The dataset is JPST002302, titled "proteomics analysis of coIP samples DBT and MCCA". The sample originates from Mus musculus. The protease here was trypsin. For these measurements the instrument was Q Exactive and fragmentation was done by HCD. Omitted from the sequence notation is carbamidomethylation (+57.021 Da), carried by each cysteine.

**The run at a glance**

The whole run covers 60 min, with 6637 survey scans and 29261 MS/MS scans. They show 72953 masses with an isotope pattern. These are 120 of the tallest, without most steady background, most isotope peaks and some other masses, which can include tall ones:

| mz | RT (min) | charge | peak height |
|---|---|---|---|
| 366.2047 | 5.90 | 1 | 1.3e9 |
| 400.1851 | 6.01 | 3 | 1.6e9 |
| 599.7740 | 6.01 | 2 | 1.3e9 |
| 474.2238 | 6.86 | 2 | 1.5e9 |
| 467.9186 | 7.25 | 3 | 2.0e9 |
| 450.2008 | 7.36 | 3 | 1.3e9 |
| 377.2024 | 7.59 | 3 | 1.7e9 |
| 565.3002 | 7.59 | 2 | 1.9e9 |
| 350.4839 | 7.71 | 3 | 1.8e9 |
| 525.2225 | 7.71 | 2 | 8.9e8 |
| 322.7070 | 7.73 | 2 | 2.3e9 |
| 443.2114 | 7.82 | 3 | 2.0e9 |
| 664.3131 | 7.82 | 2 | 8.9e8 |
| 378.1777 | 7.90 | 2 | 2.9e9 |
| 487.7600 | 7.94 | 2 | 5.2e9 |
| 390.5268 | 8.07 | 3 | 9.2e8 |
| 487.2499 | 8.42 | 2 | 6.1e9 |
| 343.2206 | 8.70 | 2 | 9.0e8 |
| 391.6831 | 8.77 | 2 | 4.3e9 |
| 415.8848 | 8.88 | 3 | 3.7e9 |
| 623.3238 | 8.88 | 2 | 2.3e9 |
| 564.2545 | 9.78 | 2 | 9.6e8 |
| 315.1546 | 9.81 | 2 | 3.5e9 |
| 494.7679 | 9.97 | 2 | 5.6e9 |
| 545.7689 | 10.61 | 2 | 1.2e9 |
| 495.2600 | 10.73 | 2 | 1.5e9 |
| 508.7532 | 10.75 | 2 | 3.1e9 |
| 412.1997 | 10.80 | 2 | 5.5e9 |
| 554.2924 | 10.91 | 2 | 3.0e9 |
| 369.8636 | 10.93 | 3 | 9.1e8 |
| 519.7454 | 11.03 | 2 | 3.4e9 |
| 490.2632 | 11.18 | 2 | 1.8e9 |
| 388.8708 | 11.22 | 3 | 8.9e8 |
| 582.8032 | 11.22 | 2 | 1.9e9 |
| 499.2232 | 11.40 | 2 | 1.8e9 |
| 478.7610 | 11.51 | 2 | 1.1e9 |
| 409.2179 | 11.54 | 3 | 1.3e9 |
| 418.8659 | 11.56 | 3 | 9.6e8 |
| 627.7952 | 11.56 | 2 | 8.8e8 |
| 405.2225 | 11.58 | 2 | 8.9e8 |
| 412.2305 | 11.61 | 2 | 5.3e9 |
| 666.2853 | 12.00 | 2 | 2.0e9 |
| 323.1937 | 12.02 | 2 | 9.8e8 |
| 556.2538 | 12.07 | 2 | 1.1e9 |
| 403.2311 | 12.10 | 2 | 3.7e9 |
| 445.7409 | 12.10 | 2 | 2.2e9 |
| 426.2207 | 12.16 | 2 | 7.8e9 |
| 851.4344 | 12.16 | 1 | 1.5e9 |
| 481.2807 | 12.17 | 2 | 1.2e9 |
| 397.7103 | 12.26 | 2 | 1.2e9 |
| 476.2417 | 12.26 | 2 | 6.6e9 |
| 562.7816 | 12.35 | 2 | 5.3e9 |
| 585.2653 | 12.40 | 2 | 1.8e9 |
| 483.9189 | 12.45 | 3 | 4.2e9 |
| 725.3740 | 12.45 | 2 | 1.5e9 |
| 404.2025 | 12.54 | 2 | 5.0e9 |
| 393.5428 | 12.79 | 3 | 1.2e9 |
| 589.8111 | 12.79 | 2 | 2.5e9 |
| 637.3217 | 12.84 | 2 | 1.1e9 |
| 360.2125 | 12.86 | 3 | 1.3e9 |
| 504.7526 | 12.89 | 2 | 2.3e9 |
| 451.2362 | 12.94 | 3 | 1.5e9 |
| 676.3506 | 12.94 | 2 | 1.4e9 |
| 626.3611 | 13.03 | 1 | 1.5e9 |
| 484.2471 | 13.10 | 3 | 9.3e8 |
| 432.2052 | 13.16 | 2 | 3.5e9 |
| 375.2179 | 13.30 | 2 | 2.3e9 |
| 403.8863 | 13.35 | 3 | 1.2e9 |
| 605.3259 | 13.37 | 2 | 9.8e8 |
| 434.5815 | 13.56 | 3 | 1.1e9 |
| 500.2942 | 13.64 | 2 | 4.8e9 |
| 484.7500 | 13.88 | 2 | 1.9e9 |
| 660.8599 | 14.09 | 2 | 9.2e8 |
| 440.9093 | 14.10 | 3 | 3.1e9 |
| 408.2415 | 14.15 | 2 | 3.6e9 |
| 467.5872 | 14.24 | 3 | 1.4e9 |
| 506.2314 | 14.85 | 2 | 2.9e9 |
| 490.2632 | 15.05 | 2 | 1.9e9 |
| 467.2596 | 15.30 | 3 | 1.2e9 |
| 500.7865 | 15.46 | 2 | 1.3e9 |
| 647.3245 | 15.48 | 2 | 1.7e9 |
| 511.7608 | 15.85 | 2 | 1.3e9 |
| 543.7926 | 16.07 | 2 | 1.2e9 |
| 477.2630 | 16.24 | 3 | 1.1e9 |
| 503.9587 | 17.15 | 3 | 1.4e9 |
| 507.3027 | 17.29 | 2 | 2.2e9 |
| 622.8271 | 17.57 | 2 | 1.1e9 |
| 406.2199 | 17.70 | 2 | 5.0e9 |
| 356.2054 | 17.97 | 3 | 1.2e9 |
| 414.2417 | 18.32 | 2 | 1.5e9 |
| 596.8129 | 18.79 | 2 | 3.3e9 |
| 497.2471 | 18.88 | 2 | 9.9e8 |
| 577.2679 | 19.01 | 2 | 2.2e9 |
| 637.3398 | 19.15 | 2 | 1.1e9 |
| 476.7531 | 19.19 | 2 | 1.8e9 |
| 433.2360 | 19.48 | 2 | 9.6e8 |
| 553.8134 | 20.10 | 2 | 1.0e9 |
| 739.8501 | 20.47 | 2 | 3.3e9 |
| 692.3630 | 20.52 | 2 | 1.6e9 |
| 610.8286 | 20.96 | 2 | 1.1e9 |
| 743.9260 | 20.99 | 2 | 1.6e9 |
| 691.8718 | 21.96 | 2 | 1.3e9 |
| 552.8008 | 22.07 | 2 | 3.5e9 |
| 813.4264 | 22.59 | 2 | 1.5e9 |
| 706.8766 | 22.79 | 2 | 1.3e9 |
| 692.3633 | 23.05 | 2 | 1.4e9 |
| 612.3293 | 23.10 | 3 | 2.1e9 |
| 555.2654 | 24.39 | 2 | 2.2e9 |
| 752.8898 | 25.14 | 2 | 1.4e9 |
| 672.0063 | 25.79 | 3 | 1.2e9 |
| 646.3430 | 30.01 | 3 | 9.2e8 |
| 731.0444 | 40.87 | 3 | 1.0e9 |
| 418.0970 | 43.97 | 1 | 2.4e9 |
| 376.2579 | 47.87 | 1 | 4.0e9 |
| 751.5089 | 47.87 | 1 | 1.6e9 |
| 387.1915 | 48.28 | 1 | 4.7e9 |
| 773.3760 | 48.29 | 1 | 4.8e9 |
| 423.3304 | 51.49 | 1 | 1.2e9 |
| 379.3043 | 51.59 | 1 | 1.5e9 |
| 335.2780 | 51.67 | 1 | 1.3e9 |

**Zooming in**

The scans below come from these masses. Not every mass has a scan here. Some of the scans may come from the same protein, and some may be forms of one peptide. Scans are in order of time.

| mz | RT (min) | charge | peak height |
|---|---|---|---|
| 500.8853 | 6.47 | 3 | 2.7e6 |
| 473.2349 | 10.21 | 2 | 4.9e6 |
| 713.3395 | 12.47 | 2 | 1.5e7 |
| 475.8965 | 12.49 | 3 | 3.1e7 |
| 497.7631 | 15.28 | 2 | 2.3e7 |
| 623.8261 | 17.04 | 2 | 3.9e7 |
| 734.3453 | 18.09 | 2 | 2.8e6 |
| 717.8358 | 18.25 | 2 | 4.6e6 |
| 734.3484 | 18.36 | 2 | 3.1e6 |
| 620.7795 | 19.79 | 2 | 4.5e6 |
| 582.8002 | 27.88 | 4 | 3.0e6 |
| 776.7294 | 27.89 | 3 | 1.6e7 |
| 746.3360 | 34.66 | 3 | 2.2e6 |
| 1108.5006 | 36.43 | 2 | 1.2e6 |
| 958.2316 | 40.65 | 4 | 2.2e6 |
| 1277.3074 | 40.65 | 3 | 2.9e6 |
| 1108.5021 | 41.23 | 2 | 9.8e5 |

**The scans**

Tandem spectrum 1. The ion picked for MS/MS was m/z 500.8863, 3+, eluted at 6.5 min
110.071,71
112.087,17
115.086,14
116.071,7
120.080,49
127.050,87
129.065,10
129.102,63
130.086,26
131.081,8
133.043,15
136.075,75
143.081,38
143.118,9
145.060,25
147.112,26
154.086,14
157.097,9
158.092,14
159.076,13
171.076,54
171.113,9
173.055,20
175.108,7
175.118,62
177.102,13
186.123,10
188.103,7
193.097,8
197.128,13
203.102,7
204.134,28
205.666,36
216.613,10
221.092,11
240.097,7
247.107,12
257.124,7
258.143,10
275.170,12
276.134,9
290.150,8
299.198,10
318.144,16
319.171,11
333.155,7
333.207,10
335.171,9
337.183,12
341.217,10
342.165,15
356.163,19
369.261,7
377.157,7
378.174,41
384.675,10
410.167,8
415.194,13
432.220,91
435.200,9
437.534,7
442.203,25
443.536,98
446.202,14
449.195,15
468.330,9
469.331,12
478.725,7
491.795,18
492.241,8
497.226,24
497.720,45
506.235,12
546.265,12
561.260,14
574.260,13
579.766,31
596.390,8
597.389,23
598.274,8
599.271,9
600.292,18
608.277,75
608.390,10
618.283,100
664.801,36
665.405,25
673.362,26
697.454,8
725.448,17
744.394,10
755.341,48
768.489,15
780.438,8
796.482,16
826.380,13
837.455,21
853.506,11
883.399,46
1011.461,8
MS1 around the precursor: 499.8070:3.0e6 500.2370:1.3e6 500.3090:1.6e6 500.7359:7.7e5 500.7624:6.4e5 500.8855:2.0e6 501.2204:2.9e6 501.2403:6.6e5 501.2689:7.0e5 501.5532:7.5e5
Putative peptide: GDP(ox)GFQGAHGEP(ox)GSR (prob. 75%)
From: Collagen alpha-2(IV) chain (Col4a2, P08122), if the peptide is right
Matched peaks:
mz,ion
110.071,H immonium
112.087,R-NH3 immonium
120.080,F immonium
129.065,internal-GA
143.081,internal-P(ox)G-CO
145.060,a_2
158.092,y_1-NH3
171.076,internal-P(ox)G
173.055,b_2
175.118,y_1
216.613,y_4++
257.124,internal-QGA
276.134,internal-FQ
318.144,internal-P(ox)GF
319.171,y_3
333.155,internal-GFQ
378.174,y_7++
415.194,y_4-NH3
432.220,y_4
442.203,y_9++
443.536,y_13+++
446.202,internal-P(ox)GFQ
497.226,y_10-H2O++
497.720,y_10-NH3++
506.235,y_10++
561.260,y_5
574.260,internal-P(ox)GFQGA
579.766,y_11++
599.271,y_12-H2O++
608.277,y_12++
618.283,y_6
664.801,y_13++
755.341,y_7
826.380,y_8
883.399,y_9
1011.461,y_10

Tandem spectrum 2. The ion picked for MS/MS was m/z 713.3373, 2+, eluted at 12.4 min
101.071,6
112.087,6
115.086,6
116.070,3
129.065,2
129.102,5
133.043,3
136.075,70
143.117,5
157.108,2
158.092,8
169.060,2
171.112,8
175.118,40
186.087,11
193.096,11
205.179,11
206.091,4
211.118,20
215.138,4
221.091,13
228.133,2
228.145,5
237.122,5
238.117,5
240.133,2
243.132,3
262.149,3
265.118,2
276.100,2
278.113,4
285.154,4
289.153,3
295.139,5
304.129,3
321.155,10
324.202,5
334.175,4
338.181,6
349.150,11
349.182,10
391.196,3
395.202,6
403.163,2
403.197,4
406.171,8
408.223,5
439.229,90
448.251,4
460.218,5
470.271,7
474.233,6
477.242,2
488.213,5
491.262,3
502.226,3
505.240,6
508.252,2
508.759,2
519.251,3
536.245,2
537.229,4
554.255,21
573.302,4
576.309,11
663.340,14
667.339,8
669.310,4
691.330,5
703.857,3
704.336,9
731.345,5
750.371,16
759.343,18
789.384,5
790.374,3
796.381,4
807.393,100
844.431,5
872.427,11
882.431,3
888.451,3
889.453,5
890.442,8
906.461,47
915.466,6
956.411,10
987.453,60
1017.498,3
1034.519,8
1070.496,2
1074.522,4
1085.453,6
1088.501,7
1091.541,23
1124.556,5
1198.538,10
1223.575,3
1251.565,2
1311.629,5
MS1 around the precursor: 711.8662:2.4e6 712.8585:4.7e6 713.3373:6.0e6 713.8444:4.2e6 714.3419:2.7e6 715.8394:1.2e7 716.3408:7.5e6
Putative peptide: ARLECEIDTYR (prob. 90%)
From: Keratin, type I cuticular Ha2 (Krt32, Q62168) (or a close relative), a common contaminant
Matched peaks:
mz,ion
112.087,R-NH3 immonium
133.043,C(cam) immonium
136.075,Y immonium
157.108,y_1-H2O
158.092,y_1-NH3
175.118,y_1
211.118,b_2-NH3
215.138,internal-LE-CO
228.145,b_2
237.122,internal-TY-CO
243.132,internal-LE
265.118,internal-TY
321.155,y_2-NH3
324.202,b_3-NH3
334.175,y_5++
338.181,y_2
403.163,internal-LEC
439.229,y_3
470.271,b_4
536.245,y_4-H2O
537.229,y_4-NH3
554.255,y_4
667.339,y_5
669.310,y_10-NH3++
704.336,parent-H2O++
731.345,a_6
759.343,b_6
796.381,y_6
844.431,a_7
872.427,b_7
956.411,y_7
987.453,b_8
1070.496,b_9-H2O
1085.453,y_8
1088.501,b_9
1198.538,y_9
1223.575,a_10
1251.565,b_10

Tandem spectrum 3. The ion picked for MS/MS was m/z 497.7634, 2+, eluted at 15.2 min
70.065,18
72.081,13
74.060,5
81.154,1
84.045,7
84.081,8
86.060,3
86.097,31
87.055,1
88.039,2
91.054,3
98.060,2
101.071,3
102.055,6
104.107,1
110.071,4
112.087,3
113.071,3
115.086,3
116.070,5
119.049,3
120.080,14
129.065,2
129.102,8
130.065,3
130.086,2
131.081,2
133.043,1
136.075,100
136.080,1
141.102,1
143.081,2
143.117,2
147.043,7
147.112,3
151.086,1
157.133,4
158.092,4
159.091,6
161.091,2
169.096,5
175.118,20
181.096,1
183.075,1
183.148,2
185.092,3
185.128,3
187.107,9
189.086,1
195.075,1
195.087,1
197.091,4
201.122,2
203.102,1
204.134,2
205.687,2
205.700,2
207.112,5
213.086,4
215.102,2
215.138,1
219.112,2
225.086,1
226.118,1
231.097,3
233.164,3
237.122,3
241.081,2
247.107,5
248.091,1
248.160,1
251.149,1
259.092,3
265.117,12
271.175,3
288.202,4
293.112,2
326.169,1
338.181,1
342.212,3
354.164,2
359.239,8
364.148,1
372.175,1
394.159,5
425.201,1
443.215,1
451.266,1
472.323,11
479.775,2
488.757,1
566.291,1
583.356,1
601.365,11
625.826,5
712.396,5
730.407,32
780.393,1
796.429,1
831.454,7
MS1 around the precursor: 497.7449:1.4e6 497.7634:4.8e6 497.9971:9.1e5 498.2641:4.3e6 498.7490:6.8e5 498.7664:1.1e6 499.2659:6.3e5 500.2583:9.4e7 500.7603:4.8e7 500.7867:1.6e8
Putative peptide: YETELALR (prob. 99%)
From: Keratin, type I cuticular Ha2 (Krt32, Q62168) (or a close relative), a common contaminant
Matched peaks:
mz,ion
74.060,T immonium
84.045,E-H2O immonium
86.097,L/I immonium
102.055,E immonium
112.087,R-NH3 immonium
136.075,Y immonium
157.133,internal-LA-CO
158.092,y_1-NH3
175.118,y_1
185.128,internal-LA
203.102,internal-ET-CO
213.086,internal-ET-H2O
231.097,internal-ET
265.117,a_2
271.175,y_2-NH3
288.202,y_2
293.112,b_2
342.212,y_3-NH3
359.239,y_3
394.159,b_3
472.323,y_4
488.757,parent-H2O++
583.356,y_5-H2O
601.365,y_5
831.454,y_7

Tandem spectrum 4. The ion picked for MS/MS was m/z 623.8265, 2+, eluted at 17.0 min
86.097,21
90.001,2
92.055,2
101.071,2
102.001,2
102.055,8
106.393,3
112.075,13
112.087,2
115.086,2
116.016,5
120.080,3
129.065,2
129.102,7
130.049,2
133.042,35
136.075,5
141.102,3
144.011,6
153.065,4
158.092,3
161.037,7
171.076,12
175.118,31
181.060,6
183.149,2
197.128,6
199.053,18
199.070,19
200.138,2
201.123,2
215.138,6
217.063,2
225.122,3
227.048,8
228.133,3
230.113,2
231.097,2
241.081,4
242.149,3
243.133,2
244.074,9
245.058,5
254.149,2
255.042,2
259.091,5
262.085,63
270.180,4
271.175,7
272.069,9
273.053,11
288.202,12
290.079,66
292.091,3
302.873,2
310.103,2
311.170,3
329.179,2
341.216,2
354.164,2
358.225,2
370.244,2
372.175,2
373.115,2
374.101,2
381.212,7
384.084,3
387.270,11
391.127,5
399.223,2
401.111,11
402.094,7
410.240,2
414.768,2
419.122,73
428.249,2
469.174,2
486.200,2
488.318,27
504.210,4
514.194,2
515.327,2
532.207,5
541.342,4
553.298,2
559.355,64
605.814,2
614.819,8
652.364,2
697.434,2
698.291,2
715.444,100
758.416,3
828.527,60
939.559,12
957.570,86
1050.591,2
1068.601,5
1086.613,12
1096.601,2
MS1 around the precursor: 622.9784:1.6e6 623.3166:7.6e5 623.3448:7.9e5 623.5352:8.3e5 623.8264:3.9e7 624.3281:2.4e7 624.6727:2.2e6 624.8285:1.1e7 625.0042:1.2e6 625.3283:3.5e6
Putative peptide: CEEIK(fo)ATVIR (prob. 90%)
Matched peaks:
mz,ion
86.097,L/I immonium
102.055,E immonium
112.087,R-NH3 immonium
133.042,a_1
158.092,y_1-NH3
175.118,y_1
200.138,internal-K(fo)A-CO
201.123,internal-TV
215.138,internal-EI-CO
225.122,internal-EI-H2O
228.133,internal-K(fo)A
231.097,internal-EE-CO
241.081,internal-EE-H2O
243.133,internal-EI
259.091,internal-EE
262.085,a_2
270.180,internal-IK(fo)
271.175,y_2-NH3
272.069,b_2-H2O
288.202,y_2
290.079,b_2
311.170,internal-K(fo)AT-H2O
329.179,internal-K(fo)AT
341.216,internal-IK(fo)A
354.164,internal-EEI-H2O
358.225,y_6++
370.244,y_3-NH3
372.175,internal-EEI
381.212,internal-EIK(fo)-H2O
387.270,y_3
391.127,a_3
399.223,internal-EIK(fo)
401.111,b_3-H2O
414.768,y_7++
419.122,b_3
428.249,internal-K(fo)ATV
488.318,y_4
504.210,a_4
514.194,b_4-H2O
532.207,b_4
541.342,y_5-H2O
559.355,y_5
614.819,parent-H2O++
697.434,y_6-H2O
715.444,y_6
828.527,y_7
939.559,y_8-H2O
957.570,y_8
1068.601,y_9-H2O
1086.613,y_9

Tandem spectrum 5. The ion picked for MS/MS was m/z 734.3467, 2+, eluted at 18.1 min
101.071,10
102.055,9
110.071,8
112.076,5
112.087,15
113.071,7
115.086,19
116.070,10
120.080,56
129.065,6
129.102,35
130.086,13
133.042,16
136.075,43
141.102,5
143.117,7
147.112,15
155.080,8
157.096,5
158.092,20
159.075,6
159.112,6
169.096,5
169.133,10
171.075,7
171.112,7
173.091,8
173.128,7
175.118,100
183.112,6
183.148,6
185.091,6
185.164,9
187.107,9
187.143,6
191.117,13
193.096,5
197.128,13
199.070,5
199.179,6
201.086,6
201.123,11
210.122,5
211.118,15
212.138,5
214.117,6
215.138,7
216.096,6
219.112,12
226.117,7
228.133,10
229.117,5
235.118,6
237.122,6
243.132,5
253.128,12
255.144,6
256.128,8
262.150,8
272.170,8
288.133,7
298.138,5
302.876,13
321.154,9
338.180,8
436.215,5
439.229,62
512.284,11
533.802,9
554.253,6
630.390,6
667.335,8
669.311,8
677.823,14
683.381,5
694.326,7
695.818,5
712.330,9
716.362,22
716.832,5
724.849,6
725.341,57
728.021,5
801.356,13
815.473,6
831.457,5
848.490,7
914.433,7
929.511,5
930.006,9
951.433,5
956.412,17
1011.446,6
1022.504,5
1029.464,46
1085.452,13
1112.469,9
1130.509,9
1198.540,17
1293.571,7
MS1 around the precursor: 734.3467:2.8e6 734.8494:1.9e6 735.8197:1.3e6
Compared with scan 2, this peptide measures about 42.02 Da heavier. Shared peaks include scan 2's y_1, y_2, y_3, y_4, y_5, y_7, y_8 and y_9. Moved by the same mass: that scan's b_4 to 512.284, b_6 to 801.356, b_7 to 914.433, b_8 to 1029.464, b_9 to 1130.509.
Putative peptide: (ac)-ARLECEIDTYR (prob. 80%)
From: Keratin, type I cuticular Ha2 (Krt32, Q62168) (or a close relative), a common contaminant, if the peptide is right
Matched peaks:
mz,ion
102.055,E immonium
112.087,R-NH3 immonium
133.042,C(cam) immonium
136.075,Y immonium
158.092,y_1-NH3
175.118,y_1
201.123,internal-ID-CO
215.138,internal-LE-CO
229.117,internal-ID
243.132,internal-LE
253.128,b_2-NH3
321.154,y_2-NH3
338.180,y_2
439.229,y_3
512.284,b_4
554.253,y_4
667.335,y_5
669.311,y_10-NH3++
677.823,y_10++
725.341,parent-H2O++
801.356,b_6
914.433,b_7
956.412,y_7
1011.446,b_8-H2O
1029.464,b_8
1085.452,y_8
1130.509,b_9
1198.540,y_9
1293.571,b_10

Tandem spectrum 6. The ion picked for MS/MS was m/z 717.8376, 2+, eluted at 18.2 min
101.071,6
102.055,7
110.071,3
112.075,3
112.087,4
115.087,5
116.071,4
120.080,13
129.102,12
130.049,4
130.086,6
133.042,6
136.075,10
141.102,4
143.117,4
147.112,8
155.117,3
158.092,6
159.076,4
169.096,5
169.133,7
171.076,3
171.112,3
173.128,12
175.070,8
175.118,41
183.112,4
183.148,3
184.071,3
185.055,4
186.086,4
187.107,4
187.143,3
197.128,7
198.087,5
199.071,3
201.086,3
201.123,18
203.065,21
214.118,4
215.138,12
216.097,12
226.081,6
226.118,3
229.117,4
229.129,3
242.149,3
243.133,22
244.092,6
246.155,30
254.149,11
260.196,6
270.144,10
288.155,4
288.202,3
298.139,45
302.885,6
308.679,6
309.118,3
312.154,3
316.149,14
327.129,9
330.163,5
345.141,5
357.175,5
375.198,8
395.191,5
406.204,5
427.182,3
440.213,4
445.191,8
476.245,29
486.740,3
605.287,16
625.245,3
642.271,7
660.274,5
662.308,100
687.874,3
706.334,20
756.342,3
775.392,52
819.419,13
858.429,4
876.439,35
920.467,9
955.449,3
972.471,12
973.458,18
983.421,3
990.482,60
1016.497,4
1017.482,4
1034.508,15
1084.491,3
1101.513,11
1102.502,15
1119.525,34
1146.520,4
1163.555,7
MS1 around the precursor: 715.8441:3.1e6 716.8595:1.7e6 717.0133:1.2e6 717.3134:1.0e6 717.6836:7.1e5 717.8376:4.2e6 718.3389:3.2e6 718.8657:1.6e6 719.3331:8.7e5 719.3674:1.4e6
Putative peptide: DSLENTLGETEGR(me) (prob. 15%); or DSLENTLGETE(me)GR (prob. 10%)
From: Keratin, type I cuticular Ha2 (Krt32, Q62168) (or a close relative), a common contaminant, if the peptide is right
Matched peaks, assuming the first:
mz,ion
102.055,E immonium
143.117,internal-LG-CO
171.112,internal-LG
173.128,internal-SL-CO
175.070,a_2
183.112,internal-SL-H2O
185.055,b_2-H2O
187.143,internal-TL-CO
197.128,internal-TL-H2O
198.087,internal-NT-H2O
201.123,internal-SL
203.065,b_2
215.138,internal-TL
216.097,internal-NT
226.081,internal-EN-H2O
229.129,y_2-NH3
243.133,internal-LE
244.092,internal-EN
246.155,y_2
288.155,a_3
298.139,b_3-H2O
312.154,internal-SLE-H2O
316.149,b_3
327.129,internal-ENT-H2O
330.163,internal-SLE
345.141,internal-ENT
357.175,internal-LEN
375.198,y_3
427.182,b_4-H2O
445.191,b_4
476.245,y_4
486.740,y_9-H2O++
605.287,y_5
642.271,b_6-H2O
662.308,y_6
756.342,b_7-NH3
775.392,y_7
858.429,y_8-H2O
876.439,y_8
972.471,y_9-H2O
973.458,y_9-NH3
990.482,y_9
1101.513,y_10-H2O
1102.502,y_10-NH3
1119.525,y_10

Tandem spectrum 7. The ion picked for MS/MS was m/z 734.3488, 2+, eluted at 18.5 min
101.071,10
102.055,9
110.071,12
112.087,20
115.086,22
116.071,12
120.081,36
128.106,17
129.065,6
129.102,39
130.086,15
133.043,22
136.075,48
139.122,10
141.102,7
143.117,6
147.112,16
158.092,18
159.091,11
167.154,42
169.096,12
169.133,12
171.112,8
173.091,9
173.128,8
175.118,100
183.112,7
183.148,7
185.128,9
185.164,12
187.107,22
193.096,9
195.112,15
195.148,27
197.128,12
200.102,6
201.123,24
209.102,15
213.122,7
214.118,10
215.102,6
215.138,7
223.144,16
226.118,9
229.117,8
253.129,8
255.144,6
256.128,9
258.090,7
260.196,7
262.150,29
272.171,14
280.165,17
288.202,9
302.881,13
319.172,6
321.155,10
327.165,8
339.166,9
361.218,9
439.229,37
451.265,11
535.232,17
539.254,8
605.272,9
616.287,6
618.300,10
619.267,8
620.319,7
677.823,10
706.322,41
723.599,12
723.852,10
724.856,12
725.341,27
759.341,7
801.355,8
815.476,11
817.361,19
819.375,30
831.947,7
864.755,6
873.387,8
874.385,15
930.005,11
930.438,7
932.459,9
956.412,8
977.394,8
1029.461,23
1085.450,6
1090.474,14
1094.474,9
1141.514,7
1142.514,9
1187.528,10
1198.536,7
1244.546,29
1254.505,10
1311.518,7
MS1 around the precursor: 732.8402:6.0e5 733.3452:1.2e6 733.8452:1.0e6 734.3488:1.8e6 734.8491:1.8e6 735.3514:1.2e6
Compared with scan 2, this peptide measures about 42.02 Da heavier. Recurring here: scan 2's y_1, y_3, y_7, y_8 and y_9. Moved by the same mass: that scan's b_6 to 801.355, b_8 to 1029.461.
Putative peptide: (ac)-ARLECEIDTYR (prob. 75%)
From: Keratin, type I cuticular Ha2 (Krt32, Q62168) (or a close relative), a common contaminant, if the peptide is right
Matched peaks:
mz,ion
102.055,E immonium
112.087,R-NH3 immonium
133.043,C(cam) immonium
136.075,Y immonium
158.092,y_1-NH3
175.118,y_1
253.129,b_2-NH3
321.155,y_2-NH3
439.229,y_3
677.823,y_10++
725.341,parent-H2O++
801.355,b_6
956.412,y_7
1029.461,b_8
1085.450,y_8
1198.536,y_9

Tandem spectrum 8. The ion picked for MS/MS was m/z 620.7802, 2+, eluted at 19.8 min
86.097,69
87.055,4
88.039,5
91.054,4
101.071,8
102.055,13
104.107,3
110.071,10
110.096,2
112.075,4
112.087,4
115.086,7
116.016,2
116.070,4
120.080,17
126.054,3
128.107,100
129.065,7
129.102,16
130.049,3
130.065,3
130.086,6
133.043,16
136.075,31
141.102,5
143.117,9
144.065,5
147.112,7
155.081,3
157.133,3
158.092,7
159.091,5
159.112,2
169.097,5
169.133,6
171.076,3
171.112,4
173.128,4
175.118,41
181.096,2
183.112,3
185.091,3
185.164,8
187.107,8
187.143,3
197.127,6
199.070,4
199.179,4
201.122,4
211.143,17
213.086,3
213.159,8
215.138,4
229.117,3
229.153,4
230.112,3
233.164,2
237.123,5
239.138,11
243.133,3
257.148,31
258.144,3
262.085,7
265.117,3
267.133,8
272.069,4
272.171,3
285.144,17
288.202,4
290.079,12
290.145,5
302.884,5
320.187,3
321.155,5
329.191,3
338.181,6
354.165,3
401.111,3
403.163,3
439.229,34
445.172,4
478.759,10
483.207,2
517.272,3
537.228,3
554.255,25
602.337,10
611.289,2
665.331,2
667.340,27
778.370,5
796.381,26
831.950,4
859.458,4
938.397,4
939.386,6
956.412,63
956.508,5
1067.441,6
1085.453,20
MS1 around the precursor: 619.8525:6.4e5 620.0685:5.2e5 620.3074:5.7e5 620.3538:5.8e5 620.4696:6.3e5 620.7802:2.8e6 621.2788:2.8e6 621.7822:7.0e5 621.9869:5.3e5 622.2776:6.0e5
Compared with scan 2, the neutral mass is about 185.11 Da lighter. Shared peaks include scan 2's y_1, y_2, y_3, y_4, y_5, y_6, y_7 and y_8.
Putative peptide: (ac)-LECEIDTYR (prob. 80%)
From: Keratin, type I cuticular Ha2 (Krt32, Q62168) (or a close relative), a common contaminant, if the peptide is right
Matched peaks:
mz,ion
86.097,L/I immonium
88.039,D immonium
102.055,E immonium
112.087,R-NH3 immonium
128.107,a_1
133.043,C(cam) immonium
136.075,Y immonium
158.092,y_1-NH3
175.118,y_1
201.122,internal-ID-CO
215.138,internal-EI-CO
229.117,internal-ID
237.123,internal-TY-CO
243.133,internal-EI
257.148,a_2
262.085,internal-EC-CO
265.117,internal-TY
267.133,b_2-H2O
272.069,internal-EC-H2O
285.144,b_2
290.079,internal-EC
321.155,y_2-NH3
338.181,y_2
403.163,internal-CEI
439.229,y_3
445.172,b_3
537.228,y_4-NH3
554.255,y_4
667.340,y_5
778.370,y_6-H2O
796.381,y_6
938.397,y_7-H2O
939.386,y_7-NH3
956.412,y_7
1067.441,y_8-H2O
1085.453,y_8

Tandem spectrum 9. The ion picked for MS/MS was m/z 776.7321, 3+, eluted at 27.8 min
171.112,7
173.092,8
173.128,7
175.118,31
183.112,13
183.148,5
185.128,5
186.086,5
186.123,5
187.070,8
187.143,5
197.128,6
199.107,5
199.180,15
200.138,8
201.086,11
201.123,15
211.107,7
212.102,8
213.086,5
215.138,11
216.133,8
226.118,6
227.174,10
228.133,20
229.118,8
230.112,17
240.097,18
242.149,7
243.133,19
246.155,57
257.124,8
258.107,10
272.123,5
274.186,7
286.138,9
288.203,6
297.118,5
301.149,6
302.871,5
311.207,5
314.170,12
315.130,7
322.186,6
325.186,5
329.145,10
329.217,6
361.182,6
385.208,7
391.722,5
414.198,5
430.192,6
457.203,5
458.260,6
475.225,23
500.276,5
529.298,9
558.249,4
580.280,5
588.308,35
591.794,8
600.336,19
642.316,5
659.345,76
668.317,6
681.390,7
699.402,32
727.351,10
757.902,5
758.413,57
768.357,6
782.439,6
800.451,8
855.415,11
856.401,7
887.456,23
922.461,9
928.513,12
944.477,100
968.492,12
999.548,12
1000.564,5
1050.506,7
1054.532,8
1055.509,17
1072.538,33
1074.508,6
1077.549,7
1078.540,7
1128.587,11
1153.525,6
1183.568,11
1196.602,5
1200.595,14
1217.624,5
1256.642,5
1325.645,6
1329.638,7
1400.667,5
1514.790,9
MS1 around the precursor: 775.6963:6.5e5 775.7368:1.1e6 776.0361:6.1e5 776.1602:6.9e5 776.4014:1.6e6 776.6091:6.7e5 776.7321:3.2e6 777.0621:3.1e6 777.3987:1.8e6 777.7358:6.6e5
Putative peptide: SKLEAAVTQAEQQGEVALNDAR (prob. 99%)
Matched peaks:
mz,ion
171.112,internal-AV
173.092,internal-EA-CO
173.128,internal-VT-CO
175.118,y_1
183.112,internal-VT-H2O
185.128,internal-AL
186.086,internal-QG
187.070,internal-GE
199.107,b_2-NH3
200.138,internal-LN-CO
201.086,internal-EA
201.123,internal-VT
211.107,internal-EV-H2O
212.102,internal-TQ-H2O
215.138,internal-LE-CO
216.133,b_2
228.133,internal-LN
229.118,internal-EV
230.112,internal-TQ
240.097,internal-EQ-H2O
242.149,internal-AAV
243.133,internal-LE
246.155,y_2
257.124,internal-QQ
258.107,internal-EQ
272.123,internal-EAA
286.138,internal-GEV
297.118,internal-QGE-H2O
301.149,internal-TQA
311.207,b_3-H2O
314.170,internal-LEA
315.130,internal-QGE
329.145,internal-QAE
329.217,b_3
361.182,y_3
385.208,internal-LEAA
391.722,b_8-H2O++
414.198,internal-QGEV
430.192,internal-TQAE
457.203,internal-QAEQ
458.260,b_4
475.225,y_4
500.276,b_10++
529.298,b_5
588.308,y_5
591.794,y_11-H2O++
600.336,b_6
642.316,y_6-NH3
659.345,y_6
681.390,b_7-H2O
699.402,b_7
758.413,y_7
782.439,b_8-H2O
800.451,b_8
887.456,y_8
928.513,b_9
944.477,y_9
999.548,b_10
1054.532,y_10-H2O
1055.509,y_10-NH3
1072.538,y_10
1128.587,b_11
1183.568,y_11-NH3
1200.595,y_11
1256.642,b_12
1329.638,y_12
1400.667,y_13

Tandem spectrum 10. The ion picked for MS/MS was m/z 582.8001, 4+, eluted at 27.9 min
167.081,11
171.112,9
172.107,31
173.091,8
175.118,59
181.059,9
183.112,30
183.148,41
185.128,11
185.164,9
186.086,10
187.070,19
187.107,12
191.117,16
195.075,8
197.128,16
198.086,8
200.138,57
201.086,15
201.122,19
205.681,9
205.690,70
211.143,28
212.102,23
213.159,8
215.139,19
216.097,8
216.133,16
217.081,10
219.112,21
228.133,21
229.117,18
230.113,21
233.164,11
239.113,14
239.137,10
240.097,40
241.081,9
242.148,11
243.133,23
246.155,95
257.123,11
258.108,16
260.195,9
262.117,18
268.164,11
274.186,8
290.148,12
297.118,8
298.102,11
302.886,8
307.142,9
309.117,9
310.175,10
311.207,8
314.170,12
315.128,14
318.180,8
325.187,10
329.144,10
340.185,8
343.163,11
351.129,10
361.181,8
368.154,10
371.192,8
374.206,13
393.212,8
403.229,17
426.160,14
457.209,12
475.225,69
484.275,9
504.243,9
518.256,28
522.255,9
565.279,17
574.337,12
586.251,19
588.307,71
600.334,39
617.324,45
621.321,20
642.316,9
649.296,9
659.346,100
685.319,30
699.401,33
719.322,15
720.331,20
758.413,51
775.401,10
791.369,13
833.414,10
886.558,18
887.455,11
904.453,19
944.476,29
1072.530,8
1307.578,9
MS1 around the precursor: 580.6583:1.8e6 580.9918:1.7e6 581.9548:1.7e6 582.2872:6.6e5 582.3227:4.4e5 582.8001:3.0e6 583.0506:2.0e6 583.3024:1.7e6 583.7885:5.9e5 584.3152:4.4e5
The same neutral mass as scan 9, at another charge and at about the same time. Shared peaks include scan 9's y_3, y_4, y_5, y_6, y_7, y_8, y_9 and y_10.
Putative peptide: SKLEAAVTQAEQQGEVALNDAR (prob. 99%)
Matched peaks:
mz,ion
175.118,y_1
216.133,b_2
242.148,internal-AAV
246.155,y_2
297.118,internal-QGE-H2O
311.207,b_3-H2O
314.170,internal-LEA
315.128,internal-QGE
329.144,internal-QAE
343.163,internal-LND
361.181,y_3
371.192,internal-EAAV
457.209,y_4-H2O
475.225,y_4
588.307,y_5
600.334,b_6
642.316,y_6-NH3
659.346,y_6
699.401,b_7
758.413,y_7
887.455,y_8
944.476,y_9
1072.530,y_10

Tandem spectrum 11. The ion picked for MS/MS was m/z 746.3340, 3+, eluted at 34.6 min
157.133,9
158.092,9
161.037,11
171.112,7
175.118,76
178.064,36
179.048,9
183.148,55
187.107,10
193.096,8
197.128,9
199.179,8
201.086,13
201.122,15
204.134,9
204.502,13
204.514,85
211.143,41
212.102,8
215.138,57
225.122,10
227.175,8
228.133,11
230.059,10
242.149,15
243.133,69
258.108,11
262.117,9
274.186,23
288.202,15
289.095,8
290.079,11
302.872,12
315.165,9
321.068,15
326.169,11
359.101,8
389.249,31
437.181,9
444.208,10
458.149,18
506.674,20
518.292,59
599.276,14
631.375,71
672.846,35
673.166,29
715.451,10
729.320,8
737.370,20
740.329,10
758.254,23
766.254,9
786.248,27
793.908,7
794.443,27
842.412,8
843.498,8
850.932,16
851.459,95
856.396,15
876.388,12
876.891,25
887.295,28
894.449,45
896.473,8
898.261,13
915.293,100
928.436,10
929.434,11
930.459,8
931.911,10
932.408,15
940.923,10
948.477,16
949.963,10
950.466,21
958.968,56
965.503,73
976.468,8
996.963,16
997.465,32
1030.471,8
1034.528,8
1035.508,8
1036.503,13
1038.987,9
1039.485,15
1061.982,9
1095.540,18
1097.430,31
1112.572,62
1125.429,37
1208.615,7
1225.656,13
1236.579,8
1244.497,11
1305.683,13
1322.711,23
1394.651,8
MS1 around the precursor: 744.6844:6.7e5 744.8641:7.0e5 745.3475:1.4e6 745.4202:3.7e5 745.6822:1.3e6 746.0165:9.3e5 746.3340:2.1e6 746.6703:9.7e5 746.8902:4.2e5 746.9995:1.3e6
Putative peptide: CCESNLEPLFNGYIETLR, carrying a sodium ion in place of a proton (+21.982 Da) at an undetermined site (prob. 90%)
Matched peaks:
mz,ion
158.092,y_1-NH3
175.118,y_1
183.148,internal-PL-CO
197.128,internal-TL-H2O
211.143,internal-PL
215.138,internal-TL
225.122,internal-IE-H2O
228.133,internal-NL
243.133,internal-IE
262.117,internal-FN
288.202,y_2
290.079,internal-CE
315.165,internal-SNL
321.068,b_2
389.249,y_3
444.208,internal-ESNL
518.292,y_4
631.375,y_5
737.370,y_12++
740.329,parent-H2O+++
793.908,y_13++
794.443,y_6
842.412,y_14-NH3++
850.932,y_14++
851.459,y_7
887.295,a_7
894.449,y_15++
898.261,b_7-NH3
915.293,b_7
948.477,y_8-NH3
949.963,y_16-H2O++
950.466,y_16-H2O++ M+1
958.968,y_16++
965.503,y_8
1030.471,y_17-NH3++
1038.987,y_17++
1039.485,y_17++ M+1
1095.540,y_9-NH3
1097.430,a_9
1112.572,y_9
1125.429,b_9
1225.656,y_10
1305.683,y_11-NH3
1322.711,y_11

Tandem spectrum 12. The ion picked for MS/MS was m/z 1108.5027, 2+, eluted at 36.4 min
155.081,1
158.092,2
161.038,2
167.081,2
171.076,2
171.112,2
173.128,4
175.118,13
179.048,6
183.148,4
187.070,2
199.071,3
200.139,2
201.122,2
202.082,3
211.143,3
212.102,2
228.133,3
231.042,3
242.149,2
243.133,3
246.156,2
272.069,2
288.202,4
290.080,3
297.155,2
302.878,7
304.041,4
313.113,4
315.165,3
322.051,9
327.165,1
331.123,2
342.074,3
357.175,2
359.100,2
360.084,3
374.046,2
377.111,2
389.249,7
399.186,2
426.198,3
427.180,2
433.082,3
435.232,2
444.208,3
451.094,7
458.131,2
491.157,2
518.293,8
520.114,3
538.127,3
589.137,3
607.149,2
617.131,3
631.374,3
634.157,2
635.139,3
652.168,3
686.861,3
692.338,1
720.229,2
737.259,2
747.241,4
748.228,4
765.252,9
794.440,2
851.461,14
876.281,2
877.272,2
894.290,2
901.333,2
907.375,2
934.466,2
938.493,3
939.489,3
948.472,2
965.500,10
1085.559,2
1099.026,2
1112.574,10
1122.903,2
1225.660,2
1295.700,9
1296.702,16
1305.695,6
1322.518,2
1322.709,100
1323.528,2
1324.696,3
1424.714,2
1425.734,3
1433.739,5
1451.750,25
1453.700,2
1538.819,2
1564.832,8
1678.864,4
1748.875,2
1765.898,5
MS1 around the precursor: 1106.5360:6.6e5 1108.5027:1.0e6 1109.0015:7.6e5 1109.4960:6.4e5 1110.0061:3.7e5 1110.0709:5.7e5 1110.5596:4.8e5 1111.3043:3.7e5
Putative peptide: no reliable match

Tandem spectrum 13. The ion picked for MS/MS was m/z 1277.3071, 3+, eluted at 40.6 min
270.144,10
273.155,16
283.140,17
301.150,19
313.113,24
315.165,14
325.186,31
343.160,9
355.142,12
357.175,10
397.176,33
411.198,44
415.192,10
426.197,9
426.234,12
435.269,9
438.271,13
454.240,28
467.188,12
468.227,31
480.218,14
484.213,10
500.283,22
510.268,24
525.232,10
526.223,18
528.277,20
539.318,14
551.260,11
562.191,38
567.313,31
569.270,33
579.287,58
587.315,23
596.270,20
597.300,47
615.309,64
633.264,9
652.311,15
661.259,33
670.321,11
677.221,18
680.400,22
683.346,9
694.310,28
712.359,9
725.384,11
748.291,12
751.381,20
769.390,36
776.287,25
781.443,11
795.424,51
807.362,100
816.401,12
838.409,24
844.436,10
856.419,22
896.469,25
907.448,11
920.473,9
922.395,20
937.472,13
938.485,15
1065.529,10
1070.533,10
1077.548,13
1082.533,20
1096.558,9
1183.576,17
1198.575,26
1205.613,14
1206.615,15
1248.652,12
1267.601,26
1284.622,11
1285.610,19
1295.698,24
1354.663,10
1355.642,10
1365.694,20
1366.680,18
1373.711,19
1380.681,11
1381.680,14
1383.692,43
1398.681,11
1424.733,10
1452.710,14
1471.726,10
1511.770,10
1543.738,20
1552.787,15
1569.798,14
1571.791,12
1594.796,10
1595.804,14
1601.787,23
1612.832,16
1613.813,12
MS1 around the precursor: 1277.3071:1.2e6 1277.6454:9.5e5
Putative peptide: SGGVGGLSPSCITTVSVNESLLTPLN(deam)LEIDPNAQCVK picked at isotope +2 (prob. 30%); or SGGVGGLSPSCITTVSVN(deam)ESLLTPLNLEIDPNAQCVK picked at isotope +2 (prob. 20%); or SGGVGGLSPSCITTVSVNESLLTPLNLEIDPNAQCVK picked at isotope +3 (prob. 10%)
Matched peaks, assuming the first:
mz,ion
273.155,a_4
283.140,b_4-H2O
301.150,b_4
415.192,b_6
500.283,a_7
510.268,b_7-H2O
528.277,b_7
587.315,a_8
597.300,b_8-H2O
615.309,b_8
712.359,b_9
816.401,y_7

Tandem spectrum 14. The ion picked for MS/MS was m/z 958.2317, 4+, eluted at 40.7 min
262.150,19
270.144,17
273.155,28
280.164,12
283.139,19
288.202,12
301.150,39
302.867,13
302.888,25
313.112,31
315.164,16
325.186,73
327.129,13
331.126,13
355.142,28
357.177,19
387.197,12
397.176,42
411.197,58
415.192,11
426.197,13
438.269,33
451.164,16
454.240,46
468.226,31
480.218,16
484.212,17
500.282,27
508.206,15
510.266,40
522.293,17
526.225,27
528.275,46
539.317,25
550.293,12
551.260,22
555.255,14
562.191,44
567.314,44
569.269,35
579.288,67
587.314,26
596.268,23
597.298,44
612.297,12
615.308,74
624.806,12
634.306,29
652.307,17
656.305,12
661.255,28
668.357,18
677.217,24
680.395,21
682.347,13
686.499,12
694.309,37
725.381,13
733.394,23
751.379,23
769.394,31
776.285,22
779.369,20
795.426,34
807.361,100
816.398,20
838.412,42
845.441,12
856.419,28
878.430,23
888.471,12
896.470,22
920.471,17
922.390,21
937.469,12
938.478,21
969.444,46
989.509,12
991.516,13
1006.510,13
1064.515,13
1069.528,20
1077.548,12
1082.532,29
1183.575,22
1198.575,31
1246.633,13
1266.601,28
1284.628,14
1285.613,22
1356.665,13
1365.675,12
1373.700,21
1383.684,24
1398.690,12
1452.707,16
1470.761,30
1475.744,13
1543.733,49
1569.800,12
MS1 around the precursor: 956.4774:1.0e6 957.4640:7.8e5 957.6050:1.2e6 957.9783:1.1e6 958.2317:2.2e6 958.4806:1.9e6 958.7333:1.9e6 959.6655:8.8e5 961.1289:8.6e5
Putative peptide: SGGVGGLSPSCITTVSVN(deam)ESLLTPLNLEIDPNAQCVK picked at isotope +2 (prob. 30%); or SGGVGGLSPSCITTVSVNESLLTPLN(deam)LEIDPNAQCVK picked at isotope +2 (prob. 15%); or SGGVGGLSPSCITTVSVNESLLTPLNLEIDPNAQCVK picked at isotope +3 (prob. 15%)
Matched peaks, assuming the first:
mz,ion
273.155,a_4
283.139,b_4-H2O
301.150,b_4
387.197,a_6
397.176,b_6-H2O
415.192,b_6
500.282,a_7
510.266,b_7-H2O
528.275,b_7
587.314,a_8
597.298,b_8-H2O
615.308,b_8
816.398,y_7
1077.548,y_19++

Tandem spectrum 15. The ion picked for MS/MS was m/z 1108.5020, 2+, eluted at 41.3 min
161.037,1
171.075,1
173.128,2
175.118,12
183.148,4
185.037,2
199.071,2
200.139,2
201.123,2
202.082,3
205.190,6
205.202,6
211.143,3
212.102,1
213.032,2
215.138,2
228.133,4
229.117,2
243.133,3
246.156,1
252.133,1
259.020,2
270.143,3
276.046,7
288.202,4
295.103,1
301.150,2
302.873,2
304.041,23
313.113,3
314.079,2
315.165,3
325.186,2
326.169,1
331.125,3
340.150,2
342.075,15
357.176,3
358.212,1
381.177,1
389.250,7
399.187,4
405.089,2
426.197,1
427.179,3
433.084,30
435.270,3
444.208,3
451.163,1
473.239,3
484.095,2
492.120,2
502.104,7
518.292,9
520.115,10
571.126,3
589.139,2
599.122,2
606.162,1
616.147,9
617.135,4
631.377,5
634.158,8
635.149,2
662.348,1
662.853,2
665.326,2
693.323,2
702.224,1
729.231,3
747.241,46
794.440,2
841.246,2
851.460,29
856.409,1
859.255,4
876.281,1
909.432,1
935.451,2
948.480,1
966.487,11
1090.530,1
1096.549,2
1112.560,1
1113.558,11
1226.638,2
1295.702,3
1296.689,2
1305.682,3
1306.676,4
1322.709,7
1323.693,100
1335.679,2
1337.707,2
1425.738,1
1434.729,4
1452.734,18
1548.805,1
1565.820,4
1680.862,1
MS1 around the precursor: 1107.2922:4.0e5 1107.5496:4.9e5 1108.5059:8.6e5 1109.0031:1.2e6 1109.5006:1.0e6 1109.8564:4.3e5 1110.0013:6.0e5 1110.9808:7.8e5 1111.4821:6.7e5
Against scan 11, the neutral mass is about 20.99 Da lighter. Recurring here: that scan's y_1, y_2, y_3, y_4, y_5, y_6 and y_7.
Putative peptide: CCESNLEPLFN(deam)GYIETLR (prob. 99%)
Matched peaks:
mz,ion
175.118,y_1
183.148,internal-PL-CO
200.139,internal-NL-CO
202.082,internal-SN
211.143,internal-PL
215.138,internal-TL
228.133,internal-NL
243.133,internal-LE
288.202,y_2
313.113,internal-ESN-H2O
315.165,internal-SNL
331.125,internal-ESN
357.176,internal-NLE
358.212,internal-PLF
389.250,y_3
444.208,internal-ESNL
473.239,internal-PLFN(deam)
518.292,y_4
631.377,y_5
634.158,b_5-NH3
662.348,y_11++
662.853,y_11++ M+1
693.323,internal-PLFN(deam)GY
747.241,b_6-NH3
794.440,y_6
851.460,y_7
876.281,b_7-NH3
966.487,y_8
1113.558,y_9
1226.638,y_10
1305.682,y_11-H2O
1306.676,y_11-NH3
1323.693,y_11
1434.729,y_12-H2O
1452.734,y_12
1565.820,y_13

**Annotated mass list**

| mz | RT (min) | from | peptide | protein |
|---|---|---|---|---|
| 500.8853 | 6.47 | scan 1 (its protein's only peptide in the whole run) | GDP(ox)GFQGAHGEP(ox)GSR (uncertain) | Col4a2, if the peptide is right (rests on one peptide) |
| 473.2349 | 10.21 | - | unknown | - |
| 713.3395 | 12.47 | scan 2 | ARLECEIDTYR | Krt32 (or a close relative), a contaminant |
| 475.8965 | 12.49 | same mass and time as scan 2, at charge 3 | ARLECEIDTYR | Krt32 (or a close relative), a contaminant |
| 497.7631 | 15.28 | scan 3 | YETELALR | Krt32 (or a close relative), a contaminant |
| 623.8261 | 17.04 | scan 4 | CEEIK(fo)ATVIR | - |
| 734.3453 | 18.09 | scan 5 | (ac)-ARLECEIDTYR (uncertain) | Krt32 (or a close relative), a contaminant, if the peptide is right |
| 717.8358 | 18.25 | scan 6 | DSLENTLGETEGR(me) (only a guess) | Krt32 (or a close relative), a contaminant, if the peptide is right |
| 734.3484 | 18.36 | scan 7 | (ac)-ARLECEIDTYR (uncertain) | Krt32 (or a close relative), a contaminant, if the peptide is right |
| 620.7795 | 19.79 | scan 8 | (ac)-LECEIDTYR (uncertain) | Krt32 (or a close relative), a contaminant, if the peptide is right |
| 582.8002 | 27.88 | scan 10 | SKLEAAVTQAEQQGEVALNDAR | - |
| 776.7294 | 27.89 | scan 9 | SKLEAAVTQAEQQGEVALNDAR | - |
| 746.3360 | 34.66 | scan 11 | CCESNLEPLFNGYIETLR, carrying a sodium ion in place of a proton (+21.982 Da) at an undetermined site | - |
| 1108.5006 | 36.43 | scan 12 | unknown | - |
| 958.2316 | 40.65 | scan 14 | SGGVGGLSPSCITTVSVN(deam)ESLLTPLNLEIDPNAQCVK picked at isotope +2 (only a guess) | - |
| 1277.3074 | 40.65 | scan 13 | SGGVGGLSPSCITTVSVNESLLTPLN(deam)LEIDPNAQCVK picked at isotope +2 (only a guess) | - |
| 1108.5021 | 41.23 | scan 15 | CCESNLEPLFN(deam)GYIETLR | - |

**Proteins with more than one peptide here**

- Scans 2 and 3: 2 peptides of Keratin, type I cuticular Ha2 (Krt32, Q62168), a common contaminant. These scans cover residues 144-151 and 346-356 of its 407 residues. Scans 5, 6, 7 and 8 may belong here too.